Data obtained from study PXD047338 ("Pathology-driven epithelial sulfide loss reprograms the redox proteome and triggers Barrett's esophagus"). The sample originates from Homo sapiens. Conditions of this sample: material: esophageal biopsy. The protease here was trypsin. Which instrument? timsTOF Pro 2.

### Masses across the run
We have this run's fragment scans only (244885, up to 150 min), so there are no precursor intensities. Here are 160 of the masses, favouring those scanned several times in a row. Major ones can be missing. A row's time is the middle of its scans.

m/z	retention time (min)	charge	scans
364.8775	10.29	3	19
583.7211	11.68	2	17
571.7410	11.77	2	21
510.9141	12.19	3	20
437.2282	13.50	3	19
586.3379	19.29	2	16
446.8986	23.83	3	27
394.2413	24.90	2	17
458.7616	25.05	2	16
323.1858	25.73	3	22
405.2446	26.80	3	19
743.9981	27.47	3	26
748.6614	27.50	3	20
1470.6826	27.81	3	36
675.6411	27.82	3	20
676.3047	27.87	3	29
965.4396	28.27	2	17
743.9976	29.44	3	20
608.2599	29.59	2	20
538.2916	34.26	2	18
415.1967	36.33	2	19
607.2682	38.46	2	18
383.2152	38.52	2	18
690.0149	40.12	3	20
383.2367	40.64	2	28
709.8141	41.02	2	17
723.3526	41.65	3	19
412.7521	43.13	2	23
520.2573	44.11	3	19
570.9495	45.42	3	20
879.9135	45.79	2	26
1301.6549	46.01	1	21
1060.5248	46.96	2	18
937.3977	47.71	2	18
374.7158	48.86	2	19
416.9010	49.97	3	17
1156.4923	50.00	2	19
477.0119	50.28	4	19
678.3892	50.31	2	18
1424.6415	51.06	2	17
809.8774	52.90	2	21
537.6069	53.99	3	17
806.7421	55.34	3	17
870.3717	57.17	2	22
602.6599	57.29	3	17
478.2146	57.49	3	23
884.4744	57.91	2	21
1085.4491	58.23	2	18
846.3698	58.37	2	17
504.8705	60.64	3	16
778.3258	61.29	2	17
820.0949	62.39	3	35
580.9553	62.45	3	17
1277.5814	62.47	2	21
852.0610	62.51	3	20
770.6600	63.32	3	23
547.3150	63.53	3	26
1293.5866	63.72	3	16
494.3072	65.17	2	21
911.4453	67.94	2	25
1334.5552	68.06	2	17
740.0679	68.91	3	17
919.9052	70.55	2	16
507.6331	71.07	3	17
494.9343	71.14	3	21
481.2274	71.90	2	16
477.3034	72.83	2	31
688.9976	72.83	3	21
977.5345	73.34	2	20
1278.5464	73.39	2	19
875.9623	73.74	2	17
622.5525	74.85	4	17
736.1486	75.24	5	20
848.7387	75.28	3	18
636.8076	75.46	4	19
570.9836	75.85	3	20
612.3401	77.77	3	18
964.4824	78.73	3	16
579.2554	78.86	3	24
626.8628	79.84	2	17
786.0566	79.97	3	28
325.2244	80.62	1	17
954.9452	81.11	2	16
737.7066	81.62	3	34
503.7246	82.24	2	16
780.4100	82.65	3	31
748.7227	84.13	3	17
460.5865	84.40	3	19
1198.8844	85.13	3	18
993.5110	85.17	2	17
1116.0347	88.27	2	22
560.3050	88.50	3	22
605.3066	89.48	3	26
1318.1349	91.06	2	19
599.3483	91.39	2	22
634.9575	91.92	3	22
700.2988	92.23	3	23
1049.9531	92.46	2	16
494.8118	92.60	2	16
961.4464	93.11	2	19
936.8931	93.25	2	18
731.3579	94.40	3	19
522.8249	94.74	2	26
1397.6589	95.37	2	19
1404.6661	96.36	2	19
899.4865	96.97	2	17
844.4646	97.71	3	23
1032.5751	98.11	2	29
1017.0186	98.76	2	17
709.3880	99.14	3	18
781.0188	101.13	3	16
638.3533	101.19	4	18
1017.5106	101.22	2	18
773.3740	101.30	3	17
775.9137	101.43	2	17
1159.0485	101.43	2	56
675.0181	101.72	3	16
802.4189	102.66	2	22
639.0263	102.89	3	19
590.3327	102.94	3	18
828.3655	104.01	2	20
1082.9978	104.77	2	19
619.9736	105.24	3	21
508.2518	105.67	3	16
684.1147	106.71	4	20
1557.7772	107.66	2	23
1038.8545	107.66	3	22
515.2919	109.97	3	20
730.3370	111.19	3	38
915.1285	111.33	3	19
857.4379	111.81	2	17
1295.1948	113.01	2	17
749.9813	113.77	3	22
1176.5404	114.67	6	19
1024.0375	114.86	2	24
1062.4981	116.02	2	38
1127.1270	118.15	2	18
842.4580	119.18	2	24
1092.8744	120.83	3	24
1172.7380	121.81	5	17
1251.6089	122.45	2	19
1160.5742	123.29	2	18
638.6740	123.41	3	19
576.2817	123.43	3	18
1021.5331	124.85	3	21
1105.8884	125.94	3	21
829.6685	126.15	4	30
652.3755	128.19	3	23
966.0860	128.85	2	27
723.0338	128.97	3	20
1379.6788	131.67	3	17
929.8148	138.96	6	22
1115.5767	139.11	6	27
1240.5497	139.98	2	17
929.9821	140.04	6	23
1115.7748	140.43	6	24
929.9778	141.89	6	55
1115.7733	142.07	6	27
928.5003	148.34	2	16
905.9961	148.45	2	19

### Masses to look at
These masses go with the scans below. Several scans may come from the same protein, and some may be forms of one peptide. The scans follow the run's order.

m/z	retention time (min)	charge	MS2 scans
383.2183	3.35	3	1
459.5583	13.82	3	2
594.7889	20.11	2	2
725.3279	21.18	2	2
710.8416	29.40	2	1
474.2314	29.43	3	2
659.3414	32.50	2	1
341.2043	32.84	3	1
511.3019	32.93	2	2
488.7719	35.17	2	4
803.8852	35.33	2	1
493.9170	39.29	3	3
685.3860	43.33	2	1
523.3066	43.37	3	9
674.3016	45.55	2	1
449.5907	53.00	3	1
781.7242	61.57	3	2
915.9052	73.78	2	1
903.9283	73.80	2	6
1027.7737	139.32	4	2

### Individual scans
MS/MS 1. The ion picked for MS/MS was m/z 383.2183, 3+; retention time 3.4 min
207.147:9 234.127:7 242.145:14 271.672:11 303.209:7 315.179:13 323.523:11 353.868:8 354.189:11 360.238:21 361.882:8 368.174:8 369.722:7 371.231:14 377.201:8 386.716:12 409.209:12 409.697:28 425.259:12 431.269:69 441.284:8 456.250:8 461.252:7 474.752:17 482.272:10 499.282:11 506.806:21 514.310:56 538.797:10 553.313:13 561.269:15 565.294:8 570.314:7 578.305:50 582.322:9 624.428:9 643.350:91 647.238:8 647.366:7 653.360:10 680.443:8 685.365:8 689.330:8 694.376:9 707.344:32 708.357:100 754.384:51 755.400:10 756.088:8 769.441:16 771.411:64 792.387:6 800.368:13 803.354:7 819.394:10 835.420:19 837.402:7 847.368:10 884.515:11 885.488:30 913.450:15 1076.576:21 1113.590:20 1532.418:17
Ion assignments:
y2 +KR 303.209
y3 +G 360.238
y4 +A 431.269
y5 +M(+15.99) 578.305
y6 +E 707.344
y7 +Q 835.420
y8++ +L 474.752
y9 +K 1076.576
y9++ 538.797
b4 441.284
b5 +E 570.314
y5-CH4SO 514.310
y5-NH3 561.269
y6-CH4SO 643.350
y6-H2O 689.330
y7-CH4SO 771.411
y7-H2O++ 409.209
y7-NH3++ 409.697
b6-CH4SO 653.360
precursor-H2O+++ 377.201
int KLQE 499.282
Plausible peptides:
* AKLQEM(+15.99)AGKR [fairly confident, 90%]

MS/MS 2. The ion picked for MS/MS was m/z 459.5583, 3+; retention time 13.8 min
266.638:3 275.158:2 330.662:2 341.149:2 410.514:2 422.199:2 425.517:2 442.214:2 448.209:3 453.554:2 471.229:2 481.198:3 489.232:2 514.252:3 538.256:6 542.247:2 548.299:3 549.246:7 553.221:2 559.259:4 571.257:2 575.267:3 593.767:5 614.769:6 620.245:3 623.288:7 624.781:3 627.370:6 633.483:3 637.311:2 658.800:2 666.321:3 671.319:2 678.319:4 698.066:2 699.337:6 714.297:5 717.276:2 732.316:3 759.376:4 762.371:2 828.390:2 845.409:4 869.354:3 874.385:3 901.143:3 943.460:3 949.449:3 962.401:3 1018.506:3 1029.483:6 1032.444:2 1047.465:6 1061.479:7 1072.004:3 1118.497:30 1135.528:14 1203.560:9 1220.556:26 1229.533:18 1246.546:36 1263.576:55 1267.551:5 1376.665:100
Ion assignments:
y4 678.319
y6 +RD 949.449
y8 +GE 1135.528
y9 +Q 1263.576
b6 699.337
b7 +E 828.390
y3-NH3++ 266.638
y4-H2O++ 330.662
y7-NH3 1061.479
y8-NH3 1118.497
y8-H2O++ 559.259
y9-NH3 1246.546
y9-H2O++ 623.288
precursor-H2O+++ 453.554
precursor 1376.665
int QGER 471.229
Plausible peptides:
* LQGERDEW(+31.99)RR [fairly confident, 85%]

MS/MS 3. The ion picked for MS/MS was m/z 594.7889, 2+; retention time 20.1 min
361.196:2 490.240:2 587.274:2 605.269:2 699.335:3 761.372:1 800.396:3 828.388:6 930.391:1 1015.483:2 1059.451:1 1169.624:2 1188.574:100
Compared with scan 2, the neutral mass is about 188.09 Da lighter. The peaks in common include that scan's b6 and b7. Moved by the same mass: scan 2's y4 to 490.240 (y3 here), y6 to 761.372 (y5 here).
Ion assignments:
y2 +WR 361.196
y3 +E 490.240
y4 +D 605.269
y5 +R 761.372
b6 699.335
b7 +E 828.388
y7-NH3 930.391
precursor 1188.574
Plausible peptides:
* LQGERDEWR [fairly confident, 90%]

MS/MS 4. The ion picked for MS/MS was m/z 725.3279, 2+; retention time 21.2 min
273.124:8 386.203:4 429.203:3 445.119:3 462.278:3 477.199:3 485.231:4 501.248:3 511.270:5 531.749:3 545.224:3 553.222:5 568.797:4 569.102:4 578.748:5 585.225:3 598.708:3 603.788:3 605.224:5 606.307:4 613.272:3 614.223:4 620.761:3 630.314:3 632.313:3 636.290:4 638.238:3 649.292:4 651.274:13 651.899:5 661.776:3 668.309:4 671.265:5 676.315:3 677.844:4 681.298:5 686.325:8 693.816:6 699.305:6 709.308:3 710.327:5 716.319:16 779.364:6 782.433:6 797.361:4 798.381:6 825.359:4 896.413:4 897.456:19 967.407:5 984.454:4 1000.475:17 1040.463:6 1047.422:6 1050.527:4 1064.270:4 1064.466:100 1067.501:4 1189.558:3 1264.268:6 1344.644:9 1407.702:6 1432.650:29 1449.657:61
Ion assignments:
y5 651.274
y8 +STQ 967.407
y9 +P 1064.466
b3 +QGS 273.124
b4 +I 386.203
precursor-H2O++ 716.319
precursor 1449.657
Plausible peptides:
* QGSIPSTQEM(+15.99)EAR [fairly confident, 90%]

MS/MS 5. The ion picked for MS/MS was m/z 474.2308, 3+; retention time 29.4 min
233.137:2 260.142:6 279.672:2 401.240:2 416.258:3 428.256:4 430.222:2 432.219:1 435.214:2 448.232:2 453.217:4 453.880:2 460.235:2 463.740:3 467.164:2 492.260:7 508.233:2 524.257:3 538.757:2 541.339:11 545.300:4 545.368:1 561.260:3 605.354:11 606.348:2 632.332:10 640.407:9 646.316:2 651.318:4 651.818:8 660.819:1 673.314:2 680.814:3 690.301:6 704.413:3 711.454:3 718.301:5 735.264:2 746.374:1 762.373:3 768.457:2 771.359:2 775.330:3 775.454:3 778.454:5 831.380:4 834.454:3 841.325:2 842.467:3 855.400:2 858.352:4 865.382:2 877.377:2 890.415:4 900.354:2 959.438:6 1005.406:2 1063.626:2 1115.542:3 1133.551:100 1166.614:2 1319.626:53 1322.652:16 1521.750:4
Ion assignments:
y3 +LQR 416.258
y4 +E 545.300
y5 +S 632.332
y7 +EE 890.415
y9 +SR 1133.551
y10 +W 1319.626
y9-H2O 1115.542
Plausible peptides:
* TWSREESELQR [confident, 99%]

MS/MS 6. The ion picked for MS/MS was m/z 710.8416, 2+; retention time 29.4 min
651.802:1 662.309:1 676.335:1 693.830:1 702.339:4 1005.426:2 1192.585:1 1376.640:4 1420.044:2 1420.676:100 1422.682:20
Ion assignments:
b8 1005.426
y10-NH3++ 651.802
precursor-NH3++ 702.339
precursor 1420.676
Plausible peptides:
* TWSREESELQR [tentative, 60%]

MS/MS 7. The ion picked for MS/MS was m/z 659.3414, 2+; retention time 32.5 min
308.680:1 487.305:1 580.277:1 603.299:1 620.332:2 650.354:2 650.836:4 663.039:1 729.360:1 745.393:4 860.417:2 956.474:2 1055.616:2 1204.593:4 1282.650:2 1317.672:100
Ion assignments:
y4 487.305
y6 +EE 745.393
y7 +D 860.417
y11 1204.593
y8-NH3 956.474
precursor-NH3++ 650.836
precursor 1317.672
Plausible peptides:
* LSGSLDEEVGRR [fairly confident, 90%]

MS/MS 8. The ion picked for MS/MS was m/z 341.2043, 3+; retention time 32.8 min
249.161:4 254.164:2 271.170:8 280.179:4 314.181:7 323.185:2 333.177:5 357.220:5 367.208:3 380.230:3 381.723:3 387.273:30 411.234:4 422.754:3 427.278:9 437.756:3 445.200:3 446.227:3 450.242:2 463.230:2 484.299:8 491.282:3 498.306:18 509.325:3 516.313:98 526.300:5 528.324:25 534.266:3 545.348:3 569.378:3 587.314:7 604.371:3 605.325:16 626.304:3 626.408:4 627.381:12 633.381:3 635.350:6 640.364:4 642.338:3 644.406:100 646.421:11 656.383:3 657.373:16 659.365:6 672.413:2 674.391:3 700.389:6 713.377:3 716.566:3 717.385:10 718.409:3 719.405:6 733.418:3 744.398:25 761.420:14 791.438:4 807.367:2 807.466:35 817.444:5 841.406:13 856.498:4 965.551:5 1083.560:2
Ion assignments:
y3 +VIR 387.273
y4 +E 516.313
y5 +K 644.406
y6 +Y 807.466
b5 635.350
y4-H2O 498.306
y5-H2O 626.408
y5-NH3 627.381
b6-NH3 717.385
Plausible peptides:
* TIYKEVIR [fairly confident, 95%]

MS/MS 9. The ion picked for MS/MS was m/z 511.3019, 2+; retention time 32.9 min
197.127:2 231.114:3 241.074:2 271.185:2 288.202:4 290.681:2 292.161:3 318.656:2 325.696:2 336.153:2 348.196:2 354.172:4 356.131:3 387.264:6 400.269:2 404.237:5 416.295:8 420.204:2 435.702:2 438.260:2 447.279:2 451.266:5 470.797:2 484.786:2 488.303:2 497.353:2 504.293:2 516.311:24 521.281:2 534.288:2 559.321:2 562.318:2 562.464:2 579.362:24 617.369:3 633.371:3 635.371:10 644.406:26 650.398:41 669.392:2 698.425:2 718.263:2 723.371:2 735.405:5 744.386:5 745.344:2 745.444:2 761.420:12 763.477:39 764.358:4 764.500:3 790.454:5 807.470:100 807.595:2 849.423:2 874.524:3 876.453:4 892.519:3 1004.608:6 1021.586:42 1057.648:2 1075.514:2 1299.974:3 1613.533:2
The same neutral mass as scan 8, in a different charge state and at about the same time. Shared peaks include scan 8's y3, y4, y5 and y6.
Ion assignments:
y2 +IR 288.202
y3 +V 387.264
y4 +E 516.311
y5 +K 644.406
y6 +Y 807.470
y6++ 404.237
b2-H2O 197.127
int IYKE 534.288
Plausible peptides:
* TIYKEVIR [confident, 99%]

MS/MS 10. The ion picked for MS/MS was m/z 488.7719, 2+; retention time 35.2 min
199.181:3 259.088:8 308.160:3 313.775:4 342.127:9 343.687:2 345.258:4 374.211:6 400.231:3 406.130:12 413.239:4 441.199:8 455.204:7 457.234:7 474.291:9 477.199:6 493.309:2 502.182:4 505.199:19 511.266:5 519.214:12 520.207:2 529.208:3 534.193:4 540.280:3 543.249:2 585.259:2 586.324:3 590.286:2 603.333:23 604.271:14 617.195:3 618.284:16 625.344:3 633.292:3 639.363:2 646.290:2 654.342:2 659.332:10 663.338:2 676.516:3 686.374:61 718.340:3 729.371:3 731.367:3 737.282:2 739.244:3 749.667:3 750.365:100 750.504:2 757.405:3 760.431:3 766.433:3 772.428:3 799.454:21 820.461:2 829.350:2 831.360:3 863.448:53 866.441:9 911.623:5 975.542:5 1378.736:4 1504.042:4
Ion assignments:
y4 474.291
y5 +E 603.333
y6 +M(+15.99) 750.365
y7 +I 863.448
b3 +IIM(+15.99) 374.211
b6 +EEV 731.367
y6-CH4SO 686.374
y7-CH4SO 799.454
b7-CH4SO 766.433
a2 199.181
int M(+15.99)EE 406.130
int IM(+15.99)EE 519.214
Plausible peptides:
* IIM(+15.99)EEVVK [confident, 99%]

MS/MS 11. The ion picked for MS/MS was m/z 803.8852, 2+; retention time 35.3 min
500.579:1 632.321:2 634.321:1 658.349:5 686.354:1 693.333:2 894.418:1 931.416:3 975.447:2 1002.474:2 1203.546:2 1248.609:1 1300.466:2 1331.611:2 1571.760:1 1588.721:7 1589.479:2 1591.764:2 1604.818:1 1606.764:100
Ion assignments:
y5 632.321
b6 658.349
b8 +W(+15.99)D 975.447
b10 +LD 1203.546
b11 +Q 1331.611
y7-H2O 931.416
precursor 1606.764
Plausible peptides:
* STEALRW(+15.99)DLDQEK [tentative, 40%]

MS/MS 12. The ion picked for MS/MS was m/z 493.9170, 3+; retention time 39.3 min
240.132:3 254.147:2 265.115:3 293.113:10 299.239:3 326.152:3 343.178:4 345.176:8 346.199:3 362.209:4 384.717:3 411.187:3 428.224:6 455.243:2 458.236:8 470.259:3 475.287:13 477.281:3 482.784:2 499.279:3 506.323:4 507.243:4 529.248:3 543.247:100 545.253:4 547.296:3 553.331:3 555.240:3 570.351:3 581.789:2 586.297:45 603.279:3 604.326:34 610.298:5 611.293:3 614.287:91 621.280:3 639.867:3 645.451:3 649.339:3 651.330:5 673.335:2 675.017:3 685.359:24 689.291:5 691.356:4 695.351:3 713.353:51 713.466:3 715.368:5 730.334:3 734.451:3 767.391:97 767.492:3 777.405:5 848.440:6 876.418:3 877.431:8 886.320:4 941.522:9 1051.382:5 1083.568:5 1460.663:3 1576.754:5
Ion assignments:
y4 475.287
y5 +E 604.326
y6 +Y 767.391
b4 428.224
b5 +D 543.247
b6 +A 614.287
b7 +V 713.353
b8 +Y 876.418
y3-NH3 345.176
y7-H2O 848.440
b7-H2O 695.351
a7 685.359
int YE-CO 265.115
int YE 293.113
Plausible peptides:
* RAAEDAVYELQSK [confident, 99%]

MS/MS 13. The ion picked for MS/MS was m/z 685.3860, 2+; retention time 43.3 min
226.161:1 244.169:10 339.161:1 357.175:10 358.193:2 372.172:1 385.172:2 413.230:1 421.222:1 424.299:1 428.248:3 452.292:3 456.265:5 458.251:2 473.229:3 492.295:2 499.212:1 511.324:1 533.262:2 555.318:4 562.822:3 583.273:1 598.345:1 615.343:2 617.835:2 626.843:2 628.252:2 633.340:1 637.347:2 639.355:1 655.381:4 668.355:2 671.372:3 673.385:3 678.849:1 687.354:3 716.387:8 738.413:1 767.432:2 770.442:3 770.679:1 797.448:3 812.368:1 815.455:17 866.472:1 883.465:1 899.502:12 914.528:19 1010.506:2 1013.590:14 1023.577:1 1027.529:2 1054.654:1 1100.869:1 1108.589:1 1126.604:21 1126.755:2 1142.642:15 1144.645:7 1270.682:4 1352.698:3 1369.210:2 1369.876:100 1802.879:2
Ion assignments:
y2 +PK 244.169
y5 +QKD 615.343
y6 +T 716.387
y7 +V 815.455
y8 +V 914.528
y9 +V 1013.590
y10 +E 1142.642
y11 +Q 1270.682
b3 +VQE 357.175
b5 +VV 555.318
b10 1126.604
y7-H2O 797.448
y10-H2O++ 562.822
y11-H2O++ 626.843
b3-H2O 339.161
b6-NH3 637.347
b7-NH3 738.413
b8-NH3 866.472
b10-H2O 1108.589
int VVTQ 428.248
Plausible peptides:
* VQEVVVTQKDPK [confident, 99%]

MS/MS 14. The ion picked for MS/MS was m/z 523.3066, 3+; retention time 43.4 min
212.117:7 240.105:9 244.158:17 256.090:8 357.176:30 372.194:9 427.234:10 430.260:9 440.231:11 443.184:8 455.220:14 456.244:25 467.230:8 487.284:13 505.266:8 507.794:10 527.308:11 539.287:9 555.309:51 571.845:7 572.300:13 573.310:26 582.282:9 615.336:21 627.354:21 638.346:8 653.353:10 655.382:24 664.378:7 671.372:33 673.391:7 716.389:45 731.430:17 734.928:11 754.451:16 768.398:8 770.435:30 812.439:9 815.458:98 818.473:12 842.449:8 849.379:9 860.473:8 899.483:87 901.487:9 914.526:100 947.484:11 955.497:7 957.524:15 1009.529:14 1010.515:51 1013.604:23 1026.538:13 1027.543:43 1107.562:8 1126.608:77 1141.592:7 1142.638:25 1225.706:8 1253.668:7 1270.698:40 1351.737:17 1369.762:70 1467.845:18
Against scan 13, the neutral mass is about 198.14 Da heavier. Recurring here: scan 13's y5, y6, y7, y8, y9, y10 and y11. Moved by the same mass: that scan's b3 to 555.309 (b5 here).
Ion assignments:
y4 487.284
y5 +Q 615.336
y6 +T 716.389
y7 +V 815.458
y8 +V 914.526
y9 +V 1013.604
y10 +E 1142.638
y11 +Q 1270.698
y12 +V 1369.762
y13++ +V 734.928
b5 555.309
y11-NH3 1253.668
y12-H2O 1351.737
int VQE 357.176
int VVQE 456.244
Plausible peptides:
* VVVQEVVVTQKDPK [confident, 99%]

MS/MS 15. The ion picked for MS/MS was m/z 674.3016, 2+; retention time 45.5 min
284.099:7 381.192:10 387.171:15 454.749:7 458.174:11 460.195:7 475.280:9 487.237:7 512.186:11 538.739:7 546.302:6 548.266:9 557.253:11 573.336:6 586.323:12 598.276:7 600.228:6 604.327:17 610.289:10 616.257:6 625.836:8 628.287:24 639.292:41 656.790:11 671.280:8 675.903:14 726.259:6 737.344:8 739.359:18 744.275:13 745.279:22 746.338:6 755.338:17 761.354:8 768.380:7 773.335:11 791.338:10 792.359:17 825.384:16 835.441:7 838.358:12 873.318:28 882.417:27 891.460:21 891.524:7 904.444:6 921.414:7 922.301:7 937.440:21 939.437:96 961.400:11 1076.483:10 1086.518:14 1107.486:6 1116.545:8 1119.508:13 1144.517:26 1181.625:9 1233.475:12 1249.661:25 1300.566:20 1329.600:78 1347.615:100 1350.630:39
Ion assignments:
y4 475.280
y5 +E(+23.96) 628.287
y6 +Y 791.338
y9 +DAV 1076.483
y9++ 538.739
b6 557.253
b8 +YE(+23.96) 873.318
y5-H2O 610.289
y6-H2O 773.335
y6-H2O++ 387.171
Plausible peptides:
* AAEDAVYELQSK with an aluminium ion in place of three protons (+23.958 Da) (unlocalised) [tentative, 40%]

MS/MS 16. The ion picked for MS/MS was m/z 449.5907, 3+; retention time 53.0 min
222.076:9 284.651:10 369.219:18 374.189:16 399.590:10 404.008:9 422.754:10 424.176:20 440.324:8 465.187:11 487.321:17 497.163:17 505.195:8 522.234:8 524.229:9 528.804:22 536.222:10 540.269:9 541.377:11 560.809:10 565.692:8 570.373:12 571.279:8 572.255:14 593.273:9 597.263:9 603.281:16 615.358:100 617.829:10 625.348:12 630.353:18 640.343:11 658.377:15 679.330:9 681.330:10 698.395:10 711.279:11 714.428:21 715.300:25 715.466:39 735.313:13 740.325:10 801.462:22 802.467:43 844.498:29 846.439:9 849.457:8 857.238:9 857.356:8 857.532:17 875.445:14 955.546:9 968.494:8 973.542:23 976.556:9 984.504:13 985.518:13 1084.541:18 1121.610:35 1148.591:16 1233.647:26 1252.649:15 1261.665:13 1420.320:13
Compared with scan 10, this peptide measures about 370.22 Da heavier. Moved by the same mass: scan 10's y4 to 844.498 (y7 here), y5 to 973.542 (y8 here), y7 to 1233.647 (y10 here).
Ion assignments:
y6 715.466
y7 +E 844.498
y7++ 422.754
y8 +E 973.542
y10 +IM(+15.99) 1233.647
y8-H2O 955.546
Plausible peptides:
* IIM(+15.99)EEVVKLEK [fairly confident, 90%]

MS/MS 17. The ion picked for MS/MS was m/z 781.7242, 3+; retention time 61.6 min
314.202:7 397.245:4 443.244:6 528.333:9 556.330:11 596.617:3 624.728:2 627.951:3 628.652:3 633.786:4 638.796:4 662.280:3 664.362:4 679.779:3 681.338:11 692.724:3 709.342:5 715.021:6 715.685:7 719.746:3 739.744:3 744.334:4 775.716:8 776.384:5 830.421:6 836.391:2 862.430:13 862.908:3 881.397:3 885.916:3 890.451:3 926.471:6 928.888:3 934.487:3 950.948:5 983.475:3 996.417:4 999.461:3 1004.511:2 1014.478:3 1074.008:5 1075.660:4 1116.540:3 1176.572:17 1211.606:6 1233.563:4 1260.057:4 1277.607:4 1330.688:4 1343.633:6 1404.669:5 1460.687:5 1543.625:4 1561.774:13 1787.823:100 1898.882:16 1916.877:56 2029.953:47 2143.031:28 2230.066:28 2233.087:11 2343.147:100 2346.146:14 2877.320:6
Ion assignments:
y7 926.471
y12 1460.687
y15 +PET 1787.823
y16 +E 1916.877
y17 +L 2029.953
y18 +I 2143.031
y18+++ 715.021
y19 +S 2230.066
b3 +ISI 314.202
b5 +LE 556.330
b13++ 709.342
y15-NH3++ 885.916
y16-H2O 1898.882
precursor-H2O+++ 775.716
precursor 2343.147
Plausible peptides:
* ISILEPETGKDM(+15.99)SPYEAYKR [fairly confident, 90%]

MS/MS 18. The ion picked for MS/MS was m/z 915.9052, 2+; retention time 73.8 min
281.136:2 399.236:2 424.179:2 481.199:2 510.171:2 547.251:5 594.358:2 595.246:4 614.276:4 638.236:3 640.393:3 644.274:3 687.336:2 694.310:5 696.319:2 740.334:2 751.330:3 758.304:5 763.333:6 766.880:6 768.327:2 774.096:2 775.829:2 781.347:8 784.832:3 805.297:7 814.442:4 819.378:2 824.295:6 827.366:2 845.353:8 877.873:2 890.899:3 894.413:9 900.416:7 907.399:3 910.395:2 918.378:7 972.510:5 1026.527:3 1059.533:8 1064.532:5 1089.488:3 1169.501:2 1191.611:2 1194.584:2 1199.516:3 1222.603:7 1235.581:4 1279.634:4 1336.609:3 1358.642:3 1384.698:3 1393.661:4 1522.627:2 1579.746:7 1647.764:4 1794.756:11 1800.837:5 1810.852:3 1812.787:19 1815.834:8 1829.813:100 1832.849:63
Ion assignments:
y4 547.251
y5 +F 694.310
y6 +S 781.347
y9 +GLL 1064.532
b5 510.171
b6 +Q 638.236
b8 +EG 824.295
y6-H2O 763.333
precursor-NH3++ 907.399
Plausible peptides:
* AGVEEQEGLLSFQEDR + an aluminium ion in place of three protons (+23.958 Da) (site open) [tentative, 40%]

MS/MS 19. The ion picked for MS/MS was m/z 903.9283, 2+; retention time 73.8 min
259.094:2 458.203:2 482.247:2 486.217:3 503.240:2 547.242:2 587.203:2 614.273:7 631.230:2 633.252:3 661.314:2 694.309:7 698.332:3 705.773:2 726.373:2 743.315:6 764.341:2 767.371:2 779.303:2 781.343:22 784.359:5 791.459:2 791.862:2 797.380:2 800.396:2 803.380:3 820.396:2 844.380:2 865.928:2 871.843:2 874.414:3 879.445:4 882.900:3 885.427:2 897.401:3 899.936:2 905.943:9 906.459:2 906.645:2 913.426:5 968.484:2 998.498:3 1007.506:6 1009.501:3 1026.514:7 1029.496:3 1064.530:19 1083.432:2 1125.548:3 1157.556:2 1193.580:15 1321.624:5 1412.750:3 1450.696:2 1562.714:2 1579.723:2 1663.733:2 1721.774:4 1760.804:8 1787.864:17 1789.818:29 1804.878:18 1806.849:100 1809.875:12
Ion assignments:
y4 547.242
y5 +F 694.309
y6 +S 781.343
y8 +LL 1007.506
y9 +G 1064.530
y10 +E 1193.580
y11 +Q 1321.624
y11++ 661.314
y12 +E 1450.696
y13 +E 1579.723
b5 486.217
b6 +Q 614.273
b7 +E 743.315
b9 +GL 913.426
b10 +L 1026.514
y13-NH3 1562.714
a9 885.427
precursor 1806.849
Plausible peptides:
* AGVEEQEGLLSFQEDR [confident, 99%]

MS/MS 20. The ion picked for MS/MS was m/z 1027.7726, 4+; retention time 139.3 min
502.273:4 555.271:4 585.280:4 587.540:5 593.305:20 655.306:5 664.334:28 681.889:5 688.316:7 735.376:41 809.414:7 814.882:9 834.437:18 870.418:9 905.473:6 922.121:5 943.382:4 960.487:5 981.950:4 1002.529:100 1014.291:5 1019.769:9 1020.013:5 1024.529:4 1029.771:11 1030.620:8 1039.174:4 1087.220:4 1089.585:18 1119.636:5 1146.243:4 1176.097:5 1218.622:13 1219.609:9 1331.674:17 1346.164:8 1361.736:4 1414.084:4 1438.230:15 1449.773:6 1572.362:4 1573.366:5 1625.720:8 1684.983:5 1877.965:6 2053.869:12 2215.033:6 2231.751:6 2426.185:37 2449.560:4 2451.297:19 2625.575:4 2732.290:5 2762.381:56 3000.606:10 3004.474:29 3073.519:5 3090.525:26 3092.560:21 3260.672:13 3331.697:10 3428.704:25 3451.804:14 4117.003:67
Ion assignments: none
Plausible peptides: not identified

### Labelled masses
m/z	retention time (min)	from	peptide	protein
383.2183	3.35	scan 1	AKLQEM(+15.99)AGKR	EVPL
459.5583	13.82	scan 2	LQGERDEW(+31.99)RR	EVPL
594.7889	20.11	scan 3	LQGERDEWR	EVPL
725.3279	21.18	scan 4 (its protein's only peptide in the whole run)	QGSIPSTQEM(+15.99)EAR	ZFYVE19 (rests on one peptide)
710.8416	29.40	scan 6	TWSREESELQR (uncertain)	EVPL, if the peptide is right
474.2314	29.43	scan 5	TWSREESELQR	EVPL
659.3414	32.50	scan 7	LSGSLDEEVGRR	EVPL
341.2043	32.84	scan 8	TIYKEVIR	EVPL
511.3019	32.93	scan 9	TIYKEVIR	EVPL
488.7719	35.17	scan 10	IIM(+15.99)EEVVK	EVPL
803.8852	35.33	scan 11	STEALRW(+15.99)DLDQEK (only a guess)	EVPL, if the peptide is right
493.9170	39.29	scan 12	RAAEDAVYELQSK	EVPL
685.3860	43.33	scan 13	VQEVVVTQKDPK	EVPL
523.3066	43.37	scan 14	VVVQEVVVTQKDPK	EVPL
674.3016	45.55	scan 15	AAEDAVYELQSK and an aluminium ion in place of three protons (+23.958 Da), position not fixed by the fragments (only a guess)	EVPL, if the peptide is right
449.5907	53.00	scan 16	IIM(+15.99)EEVVKLEK	EVPL
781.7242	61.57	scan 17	ISILEPETGKDM(+15.99)SPYEAYKR	EVPL
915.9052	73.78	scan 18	AGVEEQEGLLSFQEDR, carrying an aluminium ion in place of three protons (+23.958 Da) at an undetermined site (only a guess)	EVPL, if the peptide is right
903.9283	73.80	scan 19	AGVEEQEGLLSFQEDR	EVPL
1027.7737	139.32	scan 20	not assigned	-

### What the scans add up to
- Scans 1, 2, 3, 5, 7, 8, 9, 10, 12, 13, 14, 16, 17 and 19: 13 peptides of Envoplakin (EVPL, Q92817). These scans cover residues 1215-1224, 1294-1303, 1345-1357, 1370-1383, 1391-1402, 1414-1429, 1460-1470, 1518-1525, 1573-1583 and 1686-1705 of its 2033 residues. Scans 6, 11, 15 and 18 may belong here too.